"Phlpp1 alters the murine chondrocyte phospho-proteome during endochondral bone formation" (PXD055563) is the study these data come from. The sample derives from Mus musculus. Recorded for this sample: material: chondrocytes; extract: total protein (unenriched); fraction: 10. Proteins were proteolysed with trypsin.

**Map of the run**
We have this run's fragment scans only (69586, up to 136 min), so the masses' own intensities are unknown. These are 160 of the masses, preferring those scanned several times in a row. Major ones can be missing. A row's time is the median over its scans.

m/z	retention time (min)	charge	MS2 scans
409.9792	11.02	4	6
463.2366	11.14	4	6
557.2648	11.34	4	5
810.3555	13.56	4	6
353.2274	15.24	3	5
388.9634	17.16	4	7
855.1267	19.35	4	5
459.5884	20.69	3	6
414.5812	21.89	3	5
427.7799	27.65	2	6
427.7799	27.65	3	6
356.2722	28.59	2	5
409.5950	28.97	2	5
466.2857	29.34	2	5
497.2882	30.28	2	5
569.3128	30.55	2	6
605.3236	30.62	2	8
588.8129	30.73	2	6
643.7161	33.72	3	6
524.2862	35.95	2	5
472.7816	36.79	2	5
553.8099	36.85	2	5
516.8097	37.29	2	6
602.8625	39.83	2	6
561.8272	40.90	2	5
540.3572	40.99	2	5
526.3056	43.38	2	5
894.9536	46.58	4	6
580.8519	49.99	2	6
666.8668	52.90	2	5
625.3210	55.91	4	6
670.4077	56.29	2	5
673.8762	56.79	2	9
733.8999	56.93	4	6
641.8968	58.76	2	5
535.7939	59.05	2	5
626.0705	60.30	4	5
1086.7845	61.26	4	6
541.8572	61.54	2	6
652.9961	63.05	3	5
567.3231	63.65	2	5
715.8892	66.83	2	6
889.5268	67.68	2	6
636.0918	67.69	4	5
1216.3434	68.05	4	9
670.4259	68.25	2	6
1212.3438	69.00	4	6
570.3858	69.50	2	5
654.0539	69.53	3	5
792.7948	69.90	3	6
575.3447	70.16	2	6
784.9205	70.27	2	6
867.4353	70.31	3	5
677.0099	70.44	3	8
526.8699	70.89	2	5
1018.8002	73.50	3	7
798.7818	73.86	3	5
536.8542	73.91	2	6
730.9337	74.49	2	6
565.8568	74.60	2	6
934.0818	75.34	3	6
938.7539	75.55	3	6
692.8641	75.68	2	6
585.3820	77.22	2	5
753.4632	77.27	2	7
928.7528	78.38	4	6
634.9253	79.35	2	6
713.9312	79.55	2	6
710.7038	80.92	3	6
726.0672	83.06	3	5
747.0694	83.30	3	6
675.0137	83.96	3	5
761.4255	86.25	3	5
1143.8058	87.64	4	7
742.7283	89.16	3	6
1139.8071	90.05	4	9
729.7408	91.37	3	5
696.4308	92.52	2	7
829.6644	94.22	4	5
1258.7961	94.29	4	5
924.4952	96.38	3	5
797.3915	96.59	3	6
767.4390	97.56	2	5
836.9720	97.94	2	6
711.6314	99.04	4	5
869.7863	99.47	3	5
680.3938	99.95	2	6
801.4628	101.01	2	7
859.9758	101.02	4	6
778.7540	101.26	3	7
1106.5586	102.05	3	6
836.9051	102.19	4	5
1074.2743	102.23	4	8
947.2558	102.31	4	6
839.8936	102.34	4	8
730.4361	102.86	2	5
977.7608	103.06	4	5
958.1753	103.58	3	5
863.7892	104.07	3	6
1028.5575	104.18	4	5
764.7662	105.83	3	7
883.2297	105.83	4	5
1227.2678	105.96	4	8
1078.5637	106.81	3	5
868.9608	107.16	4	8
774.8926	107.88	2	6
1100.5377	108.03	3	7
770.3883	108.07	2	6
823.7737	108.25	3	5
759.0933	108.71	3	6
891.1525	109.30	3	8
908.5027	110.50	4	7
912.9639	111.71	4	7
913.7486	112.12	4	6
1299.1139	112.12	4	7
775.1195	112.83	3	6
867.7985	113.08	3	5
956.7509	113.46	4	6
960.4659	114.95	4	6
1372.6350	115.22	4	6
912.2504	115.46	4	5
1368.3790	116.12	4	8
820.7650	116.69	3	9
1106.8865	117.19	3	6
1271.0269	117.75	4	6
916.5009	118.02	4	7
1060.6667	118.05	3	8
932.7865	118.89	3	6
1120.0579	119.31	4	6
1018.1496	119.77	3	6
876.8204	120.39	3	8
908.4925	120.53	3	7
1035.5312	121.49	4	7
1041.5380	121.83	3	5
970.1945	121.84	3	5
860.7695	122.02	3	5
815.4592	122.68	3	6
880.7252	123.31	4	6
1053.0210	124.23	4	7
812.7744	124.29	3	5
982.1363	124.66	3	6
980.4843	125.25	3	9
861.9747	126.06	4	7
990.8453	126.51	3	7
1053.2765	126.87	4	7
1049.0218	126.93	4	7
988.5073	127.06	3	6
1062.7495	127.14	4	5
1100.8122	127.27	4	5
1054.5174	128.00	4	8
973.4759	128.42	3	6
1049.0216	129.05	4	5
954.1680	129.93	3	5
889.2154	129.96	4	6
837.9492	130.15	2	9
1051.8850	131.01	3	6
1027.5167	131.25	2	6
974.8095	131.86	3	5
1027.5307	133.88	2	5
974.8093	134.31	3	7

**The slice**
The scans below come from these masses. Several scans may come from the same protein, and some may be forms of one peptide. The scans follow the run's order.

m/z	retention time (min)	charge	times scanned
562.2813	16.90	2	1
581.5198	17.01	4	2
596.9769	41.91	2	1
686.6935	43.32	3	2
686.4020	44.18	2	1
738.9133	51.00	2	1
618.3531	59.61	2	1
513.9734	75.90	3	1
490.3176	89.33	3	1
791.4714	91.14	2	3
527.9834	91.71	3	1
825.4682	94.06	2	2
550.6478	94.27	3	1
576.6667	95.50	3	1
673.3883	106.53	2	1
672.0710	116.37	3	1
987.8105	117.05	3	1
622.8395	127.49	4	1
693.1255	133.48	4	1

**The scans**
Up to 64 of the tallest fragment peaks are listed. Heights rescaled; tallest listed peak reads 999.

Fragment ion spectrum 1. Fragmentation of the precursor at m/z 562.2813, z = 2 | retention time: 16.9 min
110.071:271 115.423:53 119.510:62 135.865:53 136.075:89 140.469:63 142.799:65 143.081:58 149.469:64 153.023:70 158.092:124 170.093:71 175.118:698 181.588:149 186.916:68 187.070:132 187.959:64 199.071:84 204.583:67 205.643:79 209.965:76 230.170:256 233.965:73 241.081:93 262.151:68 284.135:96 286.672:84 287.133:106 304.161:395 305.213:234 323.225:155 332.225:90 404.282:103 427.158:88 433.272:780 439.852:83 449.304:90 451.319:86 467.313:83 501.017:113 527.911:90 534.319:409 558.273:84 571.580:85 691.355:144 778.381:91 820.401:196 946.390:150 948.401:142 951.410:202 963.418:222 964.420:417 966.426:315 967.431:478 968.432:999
Top candidate: no peptide assigned

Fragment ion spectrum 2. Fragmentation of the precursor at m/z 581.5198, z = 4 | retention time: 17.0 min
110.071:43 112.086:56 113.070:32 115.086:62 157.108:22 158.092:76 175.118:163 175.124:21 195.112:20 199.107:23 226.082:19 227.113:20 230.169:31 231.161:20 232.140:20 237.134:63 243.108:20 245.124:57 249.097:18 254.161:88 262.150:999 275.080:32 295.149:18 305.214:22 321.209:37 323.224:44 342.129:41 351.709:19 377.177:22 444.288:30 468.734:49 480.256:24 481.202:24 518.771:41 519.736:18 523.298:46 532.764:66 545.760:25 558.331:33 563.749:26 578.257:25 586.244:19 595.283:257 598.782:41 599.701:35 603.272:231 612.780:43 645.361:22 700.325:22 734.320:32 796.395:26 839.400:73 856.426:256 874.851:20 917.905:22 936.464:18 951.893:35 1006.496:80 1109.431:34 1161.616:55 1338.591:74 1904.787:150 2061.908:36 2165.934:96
Top candidate: [+304.2071]-RNSC[+57.0215]NQC[+57.0215]NEPRPEDSR - 99%
Peak labels: [(175.12, "y1"), (262.15, "y2"), (377.18, "y3"), (603.27, "y5"), (856.43, "y7"), (874.85, "y14 2+"), (231.16, "b1 2+"), (936.46, "b5"), (468.73, "b5 2+"), (532.76, "b6 2+"), (612.78, "b7 2+"), (1338.59, "b8"), (734.32, "b9 2+"), (2061.91, "b14"), (157.11, "y1-H2O"), (158.09, "y1-NH3"), (245.12, "y2-NH3"), (586.24, "y5-NH3"), (839.40, "y7-NH3"), (558.33, "b2-NH3"), (645.36, "b3-NH3"), (243.11, "int(NQ)"), (254.16, "int(PR)"), (275.08, "int(C[+57.0215]N)"), (342.13, "int(PED)"), (480.26, "int(EPRP)"), (595.28, "int(PRPED)"), (112.09, "immonium R-NH3"), (305.21, "cleaved tag")]

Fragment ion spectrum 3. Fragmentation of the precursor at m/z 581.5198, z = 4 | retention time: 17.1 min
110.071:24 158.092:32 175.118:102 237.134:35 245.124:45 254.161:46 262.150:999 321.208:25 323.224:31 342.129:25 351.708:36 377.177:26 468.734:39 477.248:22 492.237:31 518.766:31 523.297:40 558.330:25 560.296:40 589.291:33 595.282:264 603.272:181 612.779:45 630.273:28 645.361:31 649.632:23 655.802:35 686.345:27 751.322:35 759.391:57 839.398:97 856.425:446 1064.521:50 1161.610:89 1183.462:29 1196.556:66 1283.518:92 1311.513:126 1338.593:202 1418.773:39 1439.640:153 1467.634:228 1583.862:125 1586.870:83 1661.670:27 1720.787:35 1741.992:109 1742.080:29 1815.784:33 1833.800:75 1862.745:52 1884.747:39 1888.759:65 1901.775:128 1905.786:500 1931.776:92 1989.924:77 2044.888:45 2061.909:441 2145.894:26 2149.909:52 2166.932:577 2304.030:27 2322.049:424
Same precursor as scan 2 and at about the same time. Shared peaks include scan 2's b7 2+, b8, b14, y1, y2, y3, y5 and y7.
Top candidate: [+304.2071]-RNSC[+57.0215]NQC[+57.0215]NEPRPEDSR - 99%
Peak labels: [(175.12, "y1"), (262.15, "y2"), (377.18, "y3"), (603.27, "y5"), (856.43, "y7"), (630.27, "y10 2+"), (751.32, "y12 2+"), (1661.67, "y13"), (1862.75, "y15"), (468.73, "b5 2+"), (1064.52, "b6"), (612.78, "b7 2+"), (1338.59, "b8"), (1467.63, "b9"), (1720.79, "b11"), (649.63, "b13 3+"), (2061.91, "b14"), (158.09, "y1-NH3"), (245.12, "y2-NH3"), (839.40, "y7-NH3"), (558.33, "b2-NH3"), (645.36, "b3-NH3"), (2044.89, "b14-NH3"), (1439.64, "a9"), (254.16, "int(PR)"), (342.13, "int(PED)"), (595.28, "int(PRPED)")]

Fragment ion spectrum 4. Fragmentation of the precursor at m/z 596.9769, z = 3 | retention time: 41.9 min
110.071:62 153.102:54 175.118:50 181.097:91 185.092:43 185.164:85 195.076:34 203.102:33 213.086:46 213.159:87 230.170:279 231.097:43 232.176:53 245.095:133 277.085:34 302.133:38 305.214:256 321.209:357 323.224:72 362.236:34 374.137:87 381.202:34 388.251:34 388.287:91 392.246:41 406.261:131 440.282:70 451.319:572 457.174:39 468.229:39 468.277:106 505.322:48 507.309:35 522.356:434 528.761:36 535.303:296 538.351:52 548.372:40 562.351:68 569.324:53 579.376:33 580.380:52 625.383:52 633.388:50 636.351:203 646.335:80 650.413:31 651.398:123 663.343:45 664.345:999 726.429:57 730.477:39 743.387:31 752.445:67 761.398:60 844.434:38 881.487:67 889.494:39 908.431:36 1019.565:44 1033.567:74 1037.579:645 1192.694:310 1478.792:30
Top candidate: [+304.2071]-TEEPM[+15.9949]ETEAK[+304.2071] - 99%
Peak labels: [(451.32, "y1"), (522.36, "y2"), (651.40, "y3"), (752.45, "y4"), (881.49, "y5"), (406.26, "b1"), (535.30, "b2"), (664.35, "b3"), (761.40, "b4"), (908.43, "b5"), (633.39, "y3-H2O"), (646.34, "b3-H2O"), (743.39, "b4-H2O"), (844.43, "b5-CH4SO"), (507.31, "a2"), (636.35, "a3"), (203.10, "int(ET-CO)"), (213.09, "int(ET-H2O)"), (231.10, "int(ET)"), (245.10, "int(PM[+15.9949])"), (277.09, "int(M[+15.9949]E)"), (302.13, "int(TEA)"), (374.14, "int(EPM[+15.9949])"), (305.21, "cleaved tag")]

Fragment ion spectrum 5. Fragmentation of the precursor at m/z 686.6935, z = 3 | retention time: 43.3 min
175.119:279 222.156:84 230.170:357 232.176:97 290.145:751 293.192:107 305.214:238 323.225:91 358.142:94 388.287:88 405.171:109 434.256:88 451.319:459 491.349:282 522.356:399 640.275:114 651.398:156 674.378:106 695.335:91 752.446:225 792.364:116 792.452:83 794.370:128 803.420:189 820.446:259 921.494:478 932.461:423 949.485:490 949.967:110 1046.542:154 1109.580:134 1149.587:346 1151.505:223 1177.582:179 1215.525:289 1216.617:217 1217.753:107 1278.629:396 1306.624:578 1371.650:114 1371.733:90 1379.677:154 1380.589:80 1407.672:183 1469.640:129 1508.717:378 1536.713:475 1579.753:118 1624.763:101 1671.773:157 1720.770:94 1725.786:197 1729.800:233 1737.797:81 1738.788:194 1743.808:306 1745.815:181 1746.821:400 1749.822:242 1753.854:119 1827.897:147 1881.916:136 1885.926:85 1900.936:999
Compared with scan 4, the neutral mass is about 269.15 Da heavier. Shared peaks include scan 4's y1, y2, y3 and y4. Moved by the same mass: that scan's b5 to 1177.58 (b7 here).
Top candidate: [+304.2071]-ERTEEPMETEAK[+304.2071] - 99%
Peak labels: [(451.32, "y1"), (522.36, "y2"), (651.40, "y3"), (752.45, "y4"), (1109.58, "y7"), (434.26, "b1"), (820.45, "b4"), (949.49, "b5"), (1046.54, "b6"), (1177.58, "b7"), (1306.62, "b8"), (1407.67, "b9"), (1536.71, "b10"), (674.38, "b3-NH3"), (803.42, "b4-NH3"), (932.46, "b5-NH3"), (695.34, "b9-H2O 2+"), (792.45, "a4"), (921.49, "a5"), (1149.59, "a7"), (1278.63, "a8"), (1379.68, "a9"), (1508.72, "a10"), (358.14, "int(EPM)"), (305.21, "cleaved tag")]

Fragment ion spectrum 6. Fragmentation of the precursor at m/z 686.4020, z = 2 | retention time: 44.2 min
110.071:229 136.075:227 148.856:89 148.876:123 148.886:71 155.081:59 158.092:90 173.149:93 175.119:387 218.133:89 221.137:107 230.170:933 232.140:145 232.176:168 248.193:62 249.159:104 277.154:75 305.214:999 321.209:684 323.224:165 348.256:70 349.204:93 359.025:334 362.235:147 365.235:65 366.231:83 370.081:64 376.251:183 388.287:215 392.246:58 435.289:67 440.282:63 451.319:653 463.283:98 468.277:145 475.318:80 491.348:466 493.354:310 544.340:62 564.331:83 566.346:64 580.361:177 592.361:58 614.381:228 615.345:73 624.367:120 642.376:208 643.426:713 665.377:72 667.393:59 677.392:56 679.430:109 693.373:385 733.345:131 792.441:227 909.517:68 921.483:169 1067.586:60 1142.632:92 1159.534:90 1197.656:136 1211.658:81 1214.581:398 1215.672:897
Top candidate: [+304.2071]-GTTEVEK[+304.2071] - 99%
Peak labels: [(451.32, "y1"), (580.36, "y2"), (679.43, "y3"), (909.52, "y5"), (362.24, "b1"), (463.28, "b2"), (564.33, "b3"), (693.37, "b4"), (792.44, "b5"), (921.48, "b6"), (435.29, "a2"), (665.38, "a4"), (677.39, "precursor-H2O 2+"), (305.21, "cleaved tag")]

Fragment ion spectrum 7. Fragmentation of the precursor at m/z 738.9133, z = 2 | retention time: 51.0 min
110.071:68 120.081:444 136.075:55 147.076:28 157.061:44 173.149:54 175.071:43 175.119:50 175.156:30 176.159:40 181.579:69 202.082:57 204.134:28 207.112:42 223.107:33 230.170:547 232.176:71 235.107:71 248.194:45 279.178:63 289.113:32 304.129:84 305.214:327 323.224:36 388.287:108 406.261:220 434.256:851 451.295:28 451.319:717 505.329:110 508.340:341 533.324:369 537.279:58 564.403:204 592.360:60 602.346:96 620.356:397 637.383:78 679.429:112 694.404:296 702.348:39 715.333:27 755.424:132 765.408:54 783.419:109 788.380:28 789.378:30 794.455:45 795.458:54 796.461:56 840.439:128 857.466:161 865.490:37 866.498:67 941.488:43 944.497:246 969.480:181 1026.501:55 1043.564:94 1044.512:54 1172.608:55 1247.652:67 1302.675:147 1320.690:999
Top candidate: [+304.2071]-EVSYGEGK[+304.2071] - 99%
Peak labels: [(451.32, "y1"), (508.34, "y2"), (637.38, "y3"), (694.40, "y4"), (857.47, "y5"), (944.50, "y6"), (1043.56, "y7"), (434.26, "b1"), (533.32, "b2"), (620.36, "b3"), (783.42, "b4"), (840.44, "b5"), (969.48, "b6"), (1026.50, "b7"), (602.35, "b3-H2O"), (765.41, "b4-H2O"), (406.26, "a1"), (505.33, "a2"), (592.36, "a3"), (755.42, "a4"), (941.49, "a6"), (136.08, "immonium Y"), (305.21, "cleaved tag")]

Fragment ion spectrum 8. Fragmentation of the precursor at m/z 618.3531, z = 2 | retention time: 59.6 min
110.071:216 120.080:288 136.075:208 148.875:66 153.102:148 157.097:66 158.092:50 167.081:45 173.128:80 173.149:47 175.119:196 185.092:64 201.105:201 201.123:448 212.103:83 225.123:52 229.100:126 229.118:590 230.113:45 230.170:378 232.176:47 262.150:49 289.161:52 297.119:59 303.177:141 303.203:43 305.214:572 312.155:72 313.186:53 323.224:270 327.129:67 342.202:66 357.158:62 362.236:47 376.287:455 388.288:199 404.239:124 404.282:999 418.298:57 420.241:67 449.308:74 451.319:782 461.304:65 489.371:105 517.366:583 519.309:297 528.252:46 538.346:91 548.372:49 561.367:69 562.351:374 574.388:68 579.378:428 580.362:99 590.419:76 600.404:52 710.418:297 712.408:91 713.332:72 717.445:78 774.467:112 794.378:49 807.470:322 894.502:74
Top candidate: VELSPMQK[+304.2071] - 99%
Peak labels: [(451.32, "y1"), (579.38, "y2"), (710.42, "y3"), (807.47, "y4"), (404.24, "y4 2+"), (894.50, "y5"), (229.12, "b2"), (342.20, "b3"), (561.37, "y2-H2O"), (562.35, "y2-NH3"), (201.12, "a2"), (357.16, "int(PMQ)"), (305.21, "cleaved tag")]

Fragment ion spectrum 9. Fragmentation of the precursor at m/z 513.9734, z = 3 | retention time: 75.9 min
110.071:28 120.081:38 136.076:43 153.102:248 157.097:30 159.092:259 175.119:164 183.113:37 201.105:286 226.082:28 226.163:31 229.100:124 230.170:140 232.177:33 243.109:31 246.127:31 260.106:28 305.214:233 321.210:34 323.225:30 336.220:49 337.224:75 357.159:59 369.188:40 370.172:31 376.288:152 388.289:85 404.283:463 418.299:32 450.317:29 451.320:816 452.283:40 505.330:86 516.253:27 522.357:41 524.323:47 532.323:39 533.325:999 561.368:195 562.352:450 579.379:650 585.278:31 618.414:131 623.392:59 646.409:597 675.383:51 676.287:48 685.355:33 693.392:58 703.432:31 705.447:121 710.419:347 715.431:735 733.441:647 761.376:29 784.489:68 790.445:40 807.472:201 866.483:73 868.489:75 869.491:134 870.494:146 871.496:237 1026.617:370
Compared with scan 8, the neutral mass is about 304.21 Da heavier. Shared peaks include that scan's y1, y2, y3 and y4. Moved by the same mass: scan 8's b2 to 533.33, b3 to 646.41.
Top candidate: [+304.2071]-VELSPMQK[+304.2071] - 99%
Peak labels: [(451.32, "y1"), (226.16, "y1 2+"), (579.38, "y2"), (710.42, "y3"), (807.47, "y4"), (404.28, "b1"), (533.33, "b2"), (646.41, "b3"), (733.44, "b4"), (561.37, "y2-H2O"), (562.35, "y2-NH3"), (693.39, "y3-NH3"), (790.45, "y4-NH3"), (715.43, "b4-H2O"), (376.29, "a1"), (505.33, "a2"), (618.41, "a3"), (705.45, "a4"), (201.11, "int(PM-CO)"), (229.10, "int(PM)"), (260.11, "int(MQ)"), (357.16, "int(PMQ)"), (305.21, "cleaved tag")]

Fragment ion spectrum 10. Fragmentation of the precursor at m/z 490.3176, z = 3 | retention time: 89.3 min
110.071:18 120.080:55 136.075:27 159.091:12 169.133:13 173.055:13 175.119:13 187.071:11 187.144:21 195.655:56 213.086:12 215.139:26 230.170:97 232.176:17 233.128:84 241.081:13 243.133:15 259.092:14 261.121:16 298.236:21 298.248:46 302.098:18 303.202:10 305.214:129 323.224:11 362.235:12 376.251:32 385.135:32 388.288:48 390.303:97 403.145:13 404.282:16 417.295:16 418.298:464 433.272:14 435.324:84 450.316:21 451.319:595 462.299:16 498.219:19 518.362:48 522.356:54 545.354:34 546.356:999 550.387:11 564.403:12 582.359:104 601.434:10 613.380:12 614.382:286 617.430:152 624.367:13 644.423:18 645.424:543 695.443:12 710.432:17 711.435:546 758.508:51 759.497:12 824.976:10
Top candidate: [+304.2071]-IQVLPYK[+304.2071] - 99%
Peak labels: [(451.32, "y1"), (614.38, "y2"), (711.44, "y3"), (462.30, "y5 2+"), (418.30, "b1"), (546.36, "b2"), (645.42, "b3"), (758.51, "b4"), (390.30, "a1"), (518.36, "a2"), (617.43, "a3"), (233.13, "int(PY-CO)"), (261.12, "int(PY)"), (136.08, "immonium Y"), (305.21, "cleaved tag")]

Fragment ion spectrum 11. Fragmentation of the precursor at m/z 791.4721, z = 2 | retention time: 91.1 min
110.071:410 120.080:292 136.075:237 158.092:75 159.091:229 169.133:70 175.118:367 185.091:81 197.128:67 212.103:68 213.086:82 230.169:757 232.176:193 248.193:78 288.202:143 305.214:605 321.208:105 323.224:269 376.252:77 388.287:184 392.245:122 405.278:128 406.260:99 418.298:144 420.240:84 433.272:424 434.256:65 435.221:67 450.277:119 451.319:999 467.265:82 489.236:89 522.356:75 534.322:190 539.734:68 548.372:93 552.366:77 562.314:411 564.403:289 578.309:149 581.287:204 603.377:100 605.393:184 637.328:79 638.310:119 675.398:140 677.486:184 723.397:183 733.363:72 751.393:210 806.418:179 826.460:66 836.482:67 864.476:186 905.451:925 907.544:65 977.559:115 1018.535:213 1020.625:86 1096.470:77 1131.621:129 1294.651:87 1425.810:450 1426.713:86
Top candidate: [+304.2071]-QELDDILK[+304.2071] - 99%
Peak labels: [(451.32, "y1"), (564.40, "y2"), (677.49, "y3"), (907.54, "y5"), (1020.63, "y6"), (433.27, "b1"), (562.31, "b2"), (675.40, "b3"), (905.45, "b5"), (1018.54, "b6"), (1131.62, "b7"), (405.28, "a1"), (534.32, "a2"), (305.21, "cleaved tag")]

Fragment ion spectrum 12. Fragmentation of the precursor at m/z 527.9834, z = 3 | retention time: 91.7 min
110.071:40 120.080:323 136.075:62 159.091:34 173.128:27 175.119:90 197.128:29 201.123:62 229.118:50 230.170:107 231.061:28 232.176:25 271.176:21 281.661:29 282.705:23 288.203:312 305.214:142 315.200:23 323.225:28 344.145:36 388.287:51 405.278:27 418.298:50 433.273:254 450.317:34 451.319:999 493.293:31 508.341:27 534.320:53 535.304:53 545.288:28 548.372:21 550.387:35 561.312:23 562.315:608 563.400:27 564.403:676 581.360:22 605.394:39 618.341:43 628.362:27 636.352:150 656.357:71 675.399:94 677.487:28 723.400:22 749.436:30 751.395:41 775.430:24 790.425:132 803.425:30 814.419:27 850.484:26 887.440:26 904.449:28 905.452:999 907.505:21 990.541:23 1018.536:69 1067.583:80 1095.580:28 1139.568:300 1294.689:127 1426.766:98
The same neutral mass as scan 11, at another charge. Shared peaks include that scan's b1, b2, b3, b5, b6, y1, y2 and y3.
Top candidate: [+304.2071]-QELDDILK[+304.2071] - 99%
Peak labels: [(451.32, "y1"), (564.40, "y2"), (282.71, "y2 2+"), (677.49, "y3"), (433.27, "b1"), (562.32, "b2"), (675.40, "b3"), (790.43, "b4"), (905.45, "b5"), (1018.54, "b6"), (545.29, "b2-NH3"), (887.44, "b5-H2O"), (405.28, "a1"), (534.32, "a2"), (990.54, "a6"), (201.12, "int(LD-CO)"), (229.12, "int(LD)"), (231.06, "int(DD)"), (344.15, "int(LDD)"), (305.21, "cleaved tag")]

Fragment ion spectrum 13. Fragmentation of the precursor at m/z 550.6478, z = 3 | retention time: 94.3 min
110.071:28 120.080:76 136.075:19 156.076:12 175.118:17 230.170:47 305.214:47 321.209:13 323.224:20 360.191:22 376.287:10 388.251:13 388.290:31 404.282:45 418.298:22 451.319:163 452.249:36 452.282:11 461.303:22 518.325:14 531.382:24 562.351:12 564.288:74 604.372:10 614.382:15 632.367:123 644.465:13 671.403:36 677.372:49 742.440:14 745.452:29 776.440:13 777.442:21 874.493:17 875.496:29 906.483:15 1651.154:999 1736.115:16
Top candidate: [+304.2071]-VGGNIEVLGFNAR - 99%
Peak labels: [(175.12, "y1"), (564.29, "y5"), (677.37, "y6"), (776.44, "y7"), (404.28, "b1"), (461.30, "b2"), (518.33, "b3"), (632.37, "b4"), (745.45, "b5"), (874.49, "b6"), (376.29, "a1"), (604.37, "a4"), (120.08, "immonium F"), (305.21, "cleaved tag")]

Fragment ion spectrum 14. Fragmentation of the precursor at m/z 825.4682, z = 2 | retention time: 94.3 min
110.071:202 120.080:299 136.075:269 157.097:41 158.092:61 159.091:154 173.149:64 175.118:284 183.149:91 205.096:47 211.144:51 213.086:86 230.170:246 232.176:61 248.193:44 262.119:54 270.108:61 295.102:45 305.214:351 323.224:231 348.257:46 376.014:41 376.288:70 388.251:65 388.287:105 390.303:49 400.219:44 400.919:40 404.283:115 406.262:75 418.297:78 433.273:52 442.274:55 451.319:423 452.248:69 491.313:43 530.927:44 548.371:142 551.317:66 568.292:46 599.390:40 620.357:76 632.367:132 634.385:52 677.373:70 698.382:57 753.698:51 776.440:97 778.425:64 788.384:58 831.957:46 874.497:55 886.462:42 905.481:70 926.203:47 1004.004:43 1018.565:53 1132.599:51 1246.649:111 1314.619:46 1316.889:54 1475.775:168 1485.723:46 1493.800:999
Same neutral mass as scan 13, at another charge and at about the same time. Recurring here: that scan's b1, b4, b6, y1, y6 and y7.
Top candidate: [+304.2071]-VGGNIEVLGFNAR - 99%
Peak labels: [(175.12, "y1"), (677.37, "y6"), (776.44, "y7"), (905.48, "y8"), (1018.57, "y9"), (1132.60, "y10"), (1246.65, "y12"), (404.28, "b1"), (632.37, "b4"), (874.50, "b6"), (158.09, "y1-NH3"), (376.29, "a1"), (120.08, "immonium F"), (305.21, "cleaved tag")]

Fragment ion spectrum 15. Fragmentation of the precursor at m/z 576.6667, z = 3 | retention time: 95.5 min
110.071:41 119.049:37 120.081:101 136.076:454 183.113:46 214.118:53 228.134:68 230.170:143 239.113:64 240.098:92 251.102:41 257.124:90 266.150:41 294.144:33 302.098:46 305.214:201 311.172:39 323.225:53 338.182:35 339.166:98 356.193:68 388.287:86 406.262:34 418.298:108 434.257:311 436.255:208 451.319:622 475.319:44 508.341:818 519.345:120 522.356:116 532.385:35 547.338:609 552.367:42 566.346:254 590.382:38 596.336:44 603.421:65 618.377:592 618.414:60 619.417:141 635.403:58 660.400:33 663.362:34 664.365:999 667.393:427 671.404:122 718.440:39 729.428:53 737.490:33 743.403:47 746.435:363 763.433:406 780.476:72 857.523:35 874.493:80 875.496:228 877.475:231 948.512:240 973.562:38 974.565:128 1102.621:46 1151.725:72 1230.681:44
Top candidate: [+304.2071]-MIDVNALTDK[+304.2071] - 99%
Peak labels: [(451.32, "y1"), (566.35, "y2"), (667.39, "y3"), (780.48, "y4"), (436.26, "b1"), (664.37, "b3"), (763.43, "b4"), (877.48, "b5"), (948.51, "b6"), (305.21, "cleaved tag")]

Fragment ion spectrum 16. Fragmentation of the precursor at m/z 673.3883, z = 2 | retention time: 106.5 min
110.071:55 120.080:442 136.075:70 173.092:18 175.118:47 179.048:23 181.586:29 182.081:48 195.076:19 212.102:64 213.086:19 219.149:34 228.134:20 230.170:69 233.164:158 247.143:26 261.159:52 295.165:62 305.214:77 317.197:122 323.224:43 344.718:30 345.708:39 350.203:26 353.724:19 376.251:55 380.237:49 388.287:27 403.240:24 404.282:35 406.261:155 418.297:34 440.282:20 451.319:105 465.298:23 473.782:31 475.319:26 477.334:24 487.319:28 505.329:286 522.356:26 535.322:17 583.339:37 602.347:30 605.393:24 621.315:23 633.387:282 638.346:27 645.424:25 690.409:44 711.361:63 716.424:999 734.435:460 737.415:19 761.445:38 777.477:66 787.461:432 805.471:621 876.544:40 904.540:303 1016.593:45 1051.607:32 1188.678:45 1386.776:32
Top candidate: [+304.2071]-TVQTAVFLY - 99%
Peak labels: [(182.08, "y1"), (295.17, "y2"), (406.26, "b1"), (505.33, "b2"), (633.39, "b3"), (734.44, "b4"), (805.47, "b5"), (904.54, "b6"), (1051.61, "b7"), (487.32, "b2-H2O"), (716.42, "b4-H2O"), (787.46, "b5-H2O"), (477.33, "a2"), (605.39, "a3"), (777.48, "a5"), (876.54, "a6"), (173.09, "int(TA)"), (219.15, "int(VF-CO)"), (228.13, "int(VQ)"), (233.16, "int(FL-CO)"), (247.14, "int(VF)"), (261.16, "int(FL)"), (120.08, "immonium F"), (136.08, "immonium Y"), (305.21, "cleaved tag")]

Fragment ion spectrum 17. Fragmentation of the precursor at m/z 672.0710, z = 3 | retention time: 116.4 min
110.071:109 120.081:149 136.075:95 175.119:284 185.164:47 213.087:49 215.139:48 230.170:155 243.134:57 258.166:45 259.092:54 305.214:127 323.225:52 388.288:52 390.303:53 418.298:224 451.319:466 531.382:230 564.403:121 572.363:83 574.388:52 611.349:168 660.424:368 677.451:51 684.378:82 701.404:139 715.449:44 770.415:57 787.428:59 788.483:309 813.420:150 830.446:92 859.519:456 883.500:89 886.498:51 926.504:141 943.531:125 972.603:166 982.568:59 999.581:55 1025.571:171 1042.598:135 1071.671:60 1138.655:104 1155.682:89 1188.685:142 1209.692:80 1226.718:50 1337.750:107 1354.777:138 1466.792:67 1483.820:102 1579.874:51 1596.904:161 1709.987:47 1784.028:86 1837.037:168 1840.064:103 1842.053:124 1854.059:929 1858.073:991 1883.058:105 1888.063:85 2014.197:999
Top candidate: [+304.2071]-LLEQALVIEEQLRR - 99%
Peak labels: [(175.12, "y1"), (572.36, "y4"), (701.40, "y5"), (830.45, "y6"), (943.53, "y7"), (1042.60, "y8"), (1155.68, "y9"), (1226.72, "y10"), (1354.78, "y11"), (1483.82, "y12"), (1596.90, "y13"), (418.30, "b1"), (531.38, "b2"), (660.42, "b3"), (788.48, "b4"), (859.52, "b5"), (972.60, "b6"), (1071.67, "b7"), (684.38, "y5-NH3"), (813.42, "y6-NH3"), (926.50, "y7-NH3"), (1025.57, "y8-NH3"), (1138.66, "y9-NH3"), (1209.69, "y10-NH3"), (1337.75, "y11-NH3"), (1466.79, "y12-NH3"), (1579.87, "y13-NH3"), (390.30, "a1"), (2014.20, "precursor"), (215.14, "int(LE-CO)"), (243.13, "int(LE)"), (259.09, "int(EE)"), (305.21, "cleaved tag")]

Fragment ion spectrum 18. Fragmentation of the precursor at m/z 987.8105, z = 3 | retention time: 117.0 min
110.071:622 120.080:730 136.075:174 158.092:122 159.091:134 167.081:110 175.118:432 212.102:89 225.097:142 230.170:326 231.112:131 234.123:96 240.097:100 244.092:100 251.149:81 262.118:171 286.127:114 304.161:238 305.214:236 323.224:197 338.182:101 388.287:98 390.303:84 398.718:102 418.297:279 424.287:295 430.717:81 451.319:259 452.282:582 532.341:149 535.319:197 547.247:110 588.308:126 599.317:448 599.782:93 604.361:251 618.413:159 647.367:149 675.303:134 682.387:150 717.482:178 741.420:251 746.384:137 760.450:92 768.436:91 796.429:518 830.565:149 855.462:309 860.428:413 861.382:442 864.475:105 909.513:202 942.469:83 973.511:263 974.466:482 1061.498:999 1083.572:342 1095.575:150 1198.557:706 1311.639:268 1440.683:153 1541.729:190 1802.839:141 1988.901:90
Top candidate: [+304.2071]-FM[+15.9949]FNIADGGFTELHSLWQNEER - 99%
Peak labels: [(175.12, "y1"), (304.16, "y2"), (547.25, "y4"), (675.30, "y5"), (861.38, "y6"), (974.47, "y7"), (1061.50, "y8"), (1198.56, "y9"), (599.78, "y9 2+"), (1311.64, "y10"), (1440.68, "y11"), (1541.73, "y12"), (1802.84, "y15"), (1988.90, "y17"), (452.28, "b1"), (599.32, "b2"), (746.38, "b3"), (860.43, "b4"), (973.51, "b5"), (158.09, "y1-NH3"), (535.32, "b2-CH4SO"), (682.39, "b3-CH4SO"), (796.43, "b4-CH4SO"), (909.51, "b5-CH4SO"), (1095.58, "b7-CH4SO"), (424.29, "a1"), (225.10, "int(HS)"), (234.12, "int(FN-CO)"), (244.09, "int(NE)"), (251.15, "int(LH)"), (262.12, "int(FN)"), (338.18, "int(LHS)"), (110.07, "immonium H"), (120.08, "immonium F"), (159.09, "immonium W"), (305.21, "cleaved tag")]

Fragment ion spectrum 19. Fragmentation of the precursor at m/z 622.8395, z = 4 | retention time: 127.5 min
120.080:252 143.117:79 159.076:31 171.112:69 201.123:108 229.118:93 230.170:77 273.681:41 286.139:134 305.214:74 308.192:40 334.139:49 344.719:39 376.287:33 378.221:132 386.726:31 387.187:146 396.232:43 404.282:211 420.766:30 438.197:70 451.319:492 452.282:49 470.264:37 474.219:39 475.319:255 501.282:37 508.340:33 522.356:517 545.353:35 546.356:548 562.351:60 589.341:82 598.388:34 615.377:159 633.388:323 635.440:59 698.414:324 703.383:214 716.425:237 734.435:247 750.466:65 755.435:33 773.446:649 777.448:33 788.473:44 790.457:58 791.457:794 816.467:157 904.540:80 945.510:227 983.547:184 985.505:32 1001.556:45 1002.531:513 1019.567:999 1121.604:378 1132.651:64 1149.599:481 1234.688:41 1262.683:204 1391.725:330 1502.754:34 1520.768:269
Top candidate: [+304.2071]-FHNLEGFLEEFADIAK[+304.2071] - 99%
Peak labels: [(451.32, "y1"), (522.36, "y2"), (635.44, "y3"), (750.47, "y4"), (452.28, "b1"), (589.34, "b2"), (703.38, "b3"), (816.47, "b4"), (945.51, "b5"), (1002.53, "b6"), (1149.60, "b7"), (1262.68, "b8"), (1391.73, "b9"), (1520.77, "b10"), (985.51, "b6-NH3"), (1502.75, "b10-H2O"), (788.47, "a4"), (1121.60, "a7"), (1234.69, "a8"), (334.14, "int(EGF)"), (120.08, "immonium F"), (305.21, "cleaved tag")]

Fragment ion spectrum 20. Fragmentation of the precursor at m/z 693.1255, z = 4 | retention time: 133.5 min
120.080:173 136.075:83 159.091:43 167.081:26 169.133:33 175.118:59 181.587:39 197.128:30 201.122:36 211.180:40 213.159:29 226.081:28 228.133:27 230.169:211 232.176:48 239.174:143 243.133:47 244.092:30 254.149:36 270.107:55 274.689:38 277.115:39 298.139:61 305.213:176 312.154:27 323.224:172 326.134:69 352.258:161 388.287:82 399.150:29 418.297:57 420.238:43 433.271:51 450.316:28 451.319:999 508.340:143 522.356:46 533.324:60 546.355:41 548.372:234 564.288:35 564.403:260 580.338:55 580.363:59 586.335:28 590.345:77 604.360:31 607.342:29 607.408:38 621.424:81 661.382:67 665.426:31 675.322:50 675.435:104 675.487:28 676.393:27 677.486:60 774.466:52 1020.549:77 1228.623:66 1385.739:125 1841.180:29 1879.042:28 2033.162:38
Top candidate: [+304.2071]-DAVALC[+57.0215]ELFNWLEQEVPK[+304.2071] - 90%
Peak labels: [(451.32, "y1"), (548.37, "y2"), (274.69, "y2 2+"), (420.24, "b1"), (590.35, "b3"), (661.38, "b4"), (774.47, "b5"), (120.08, "immonium F"), (159.09, "immonium W"), (305.21, "cleaved tag")]

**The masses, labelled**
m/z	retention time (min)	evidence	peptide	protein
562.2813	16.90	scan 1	no label	-
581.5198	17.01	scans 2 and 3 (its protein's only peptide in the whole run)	[+304.2071]-RNSC[+57.0215]NQC[+57.0215]NEPRPEDSR	Taf15 (rests on one peptide)
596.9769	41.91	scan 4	[+304.2071]-TEEPM[+15.9949]ETEAK[+304.2071]	Chd4
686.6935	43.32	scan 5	[+304.2071]-ERTEEPMETEAK[+304.2071]	Chd4
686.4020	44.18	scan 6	[+304.2071]-GTTEVEK[+304.2071]	Chd4
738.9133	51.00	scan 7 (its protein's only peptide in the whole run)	[+304.2071]-EVSYGEGK[+304.2071]	Rap2b (rests on one peptide)
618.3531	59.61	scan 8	VELSPMQK[+304.2071]	Chd4
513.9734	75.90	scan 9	[+304.2071]-VELSPMQK[+304.2071]	Chd4
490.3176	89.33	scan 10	[+304.2071]-IQVLPYK[+304.2071]	Xpnpep1
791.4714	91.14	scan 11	[+304.2071]-QELDDILK[+304.2071]	Chd4 (or a close relative)
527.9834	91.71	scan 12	[+304.2071]-QELDDILK[+304.2071]	Chd4 (or a close relative)
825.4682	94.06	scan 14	[+304.2071]-VGGNIEVLGFNAR	Chd4 (or a close relative)
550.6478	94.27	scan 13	[+304.2071]-VGGNIEVLGFNAR	Chd4 (or a close relative)
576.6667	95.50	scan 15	[+304.2071]-MIDVNALTDK[+304.2071]	Xpnpep1
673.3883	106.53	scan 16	[+304.2071]-TVQTAVFLY	Chd4
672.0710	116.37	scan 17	[+304.2071]-LLEQALVIEEQLRR	Chd4 (or a close relative)
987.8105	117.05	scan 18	[+304.2071]-FM[+15.9949]FNIADGGFTELHSLWQNEER	Chd4
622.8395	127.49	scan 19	[+304.2071]-FHNLEGFLEEFADIAK[+304.2071]	Chd4
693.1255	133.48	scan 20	[+304.2071]-DAVALC[+57.0215]ELFNWLEQEVPK[+304.2071]	Xpnpep1

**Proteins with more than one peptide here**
- Scans 4, 5, 6, 8, 9, 11, 12, 13, 14, 16, 17, 18 and 19: 10 peptides of Chromodomain-helicase-DNA-binding protein 4 (Chd4, Q6PDQ2). These scans cover residues 751-759, 917-932, 969-976, 1206-1213, 1400-1412, 1628-1646, 1699-1720 and 1791-1804 of its 1915 residues. 3 of the peptides could also come from a close relative.
- Scans 10, 15 and 20: 3 peptides of Xaa-Pro aminopeptidase 1 (Xpnpep1, Q6P1B1). These scans cover residues 263-269, 337-354 and 571-580 of its 623 residues.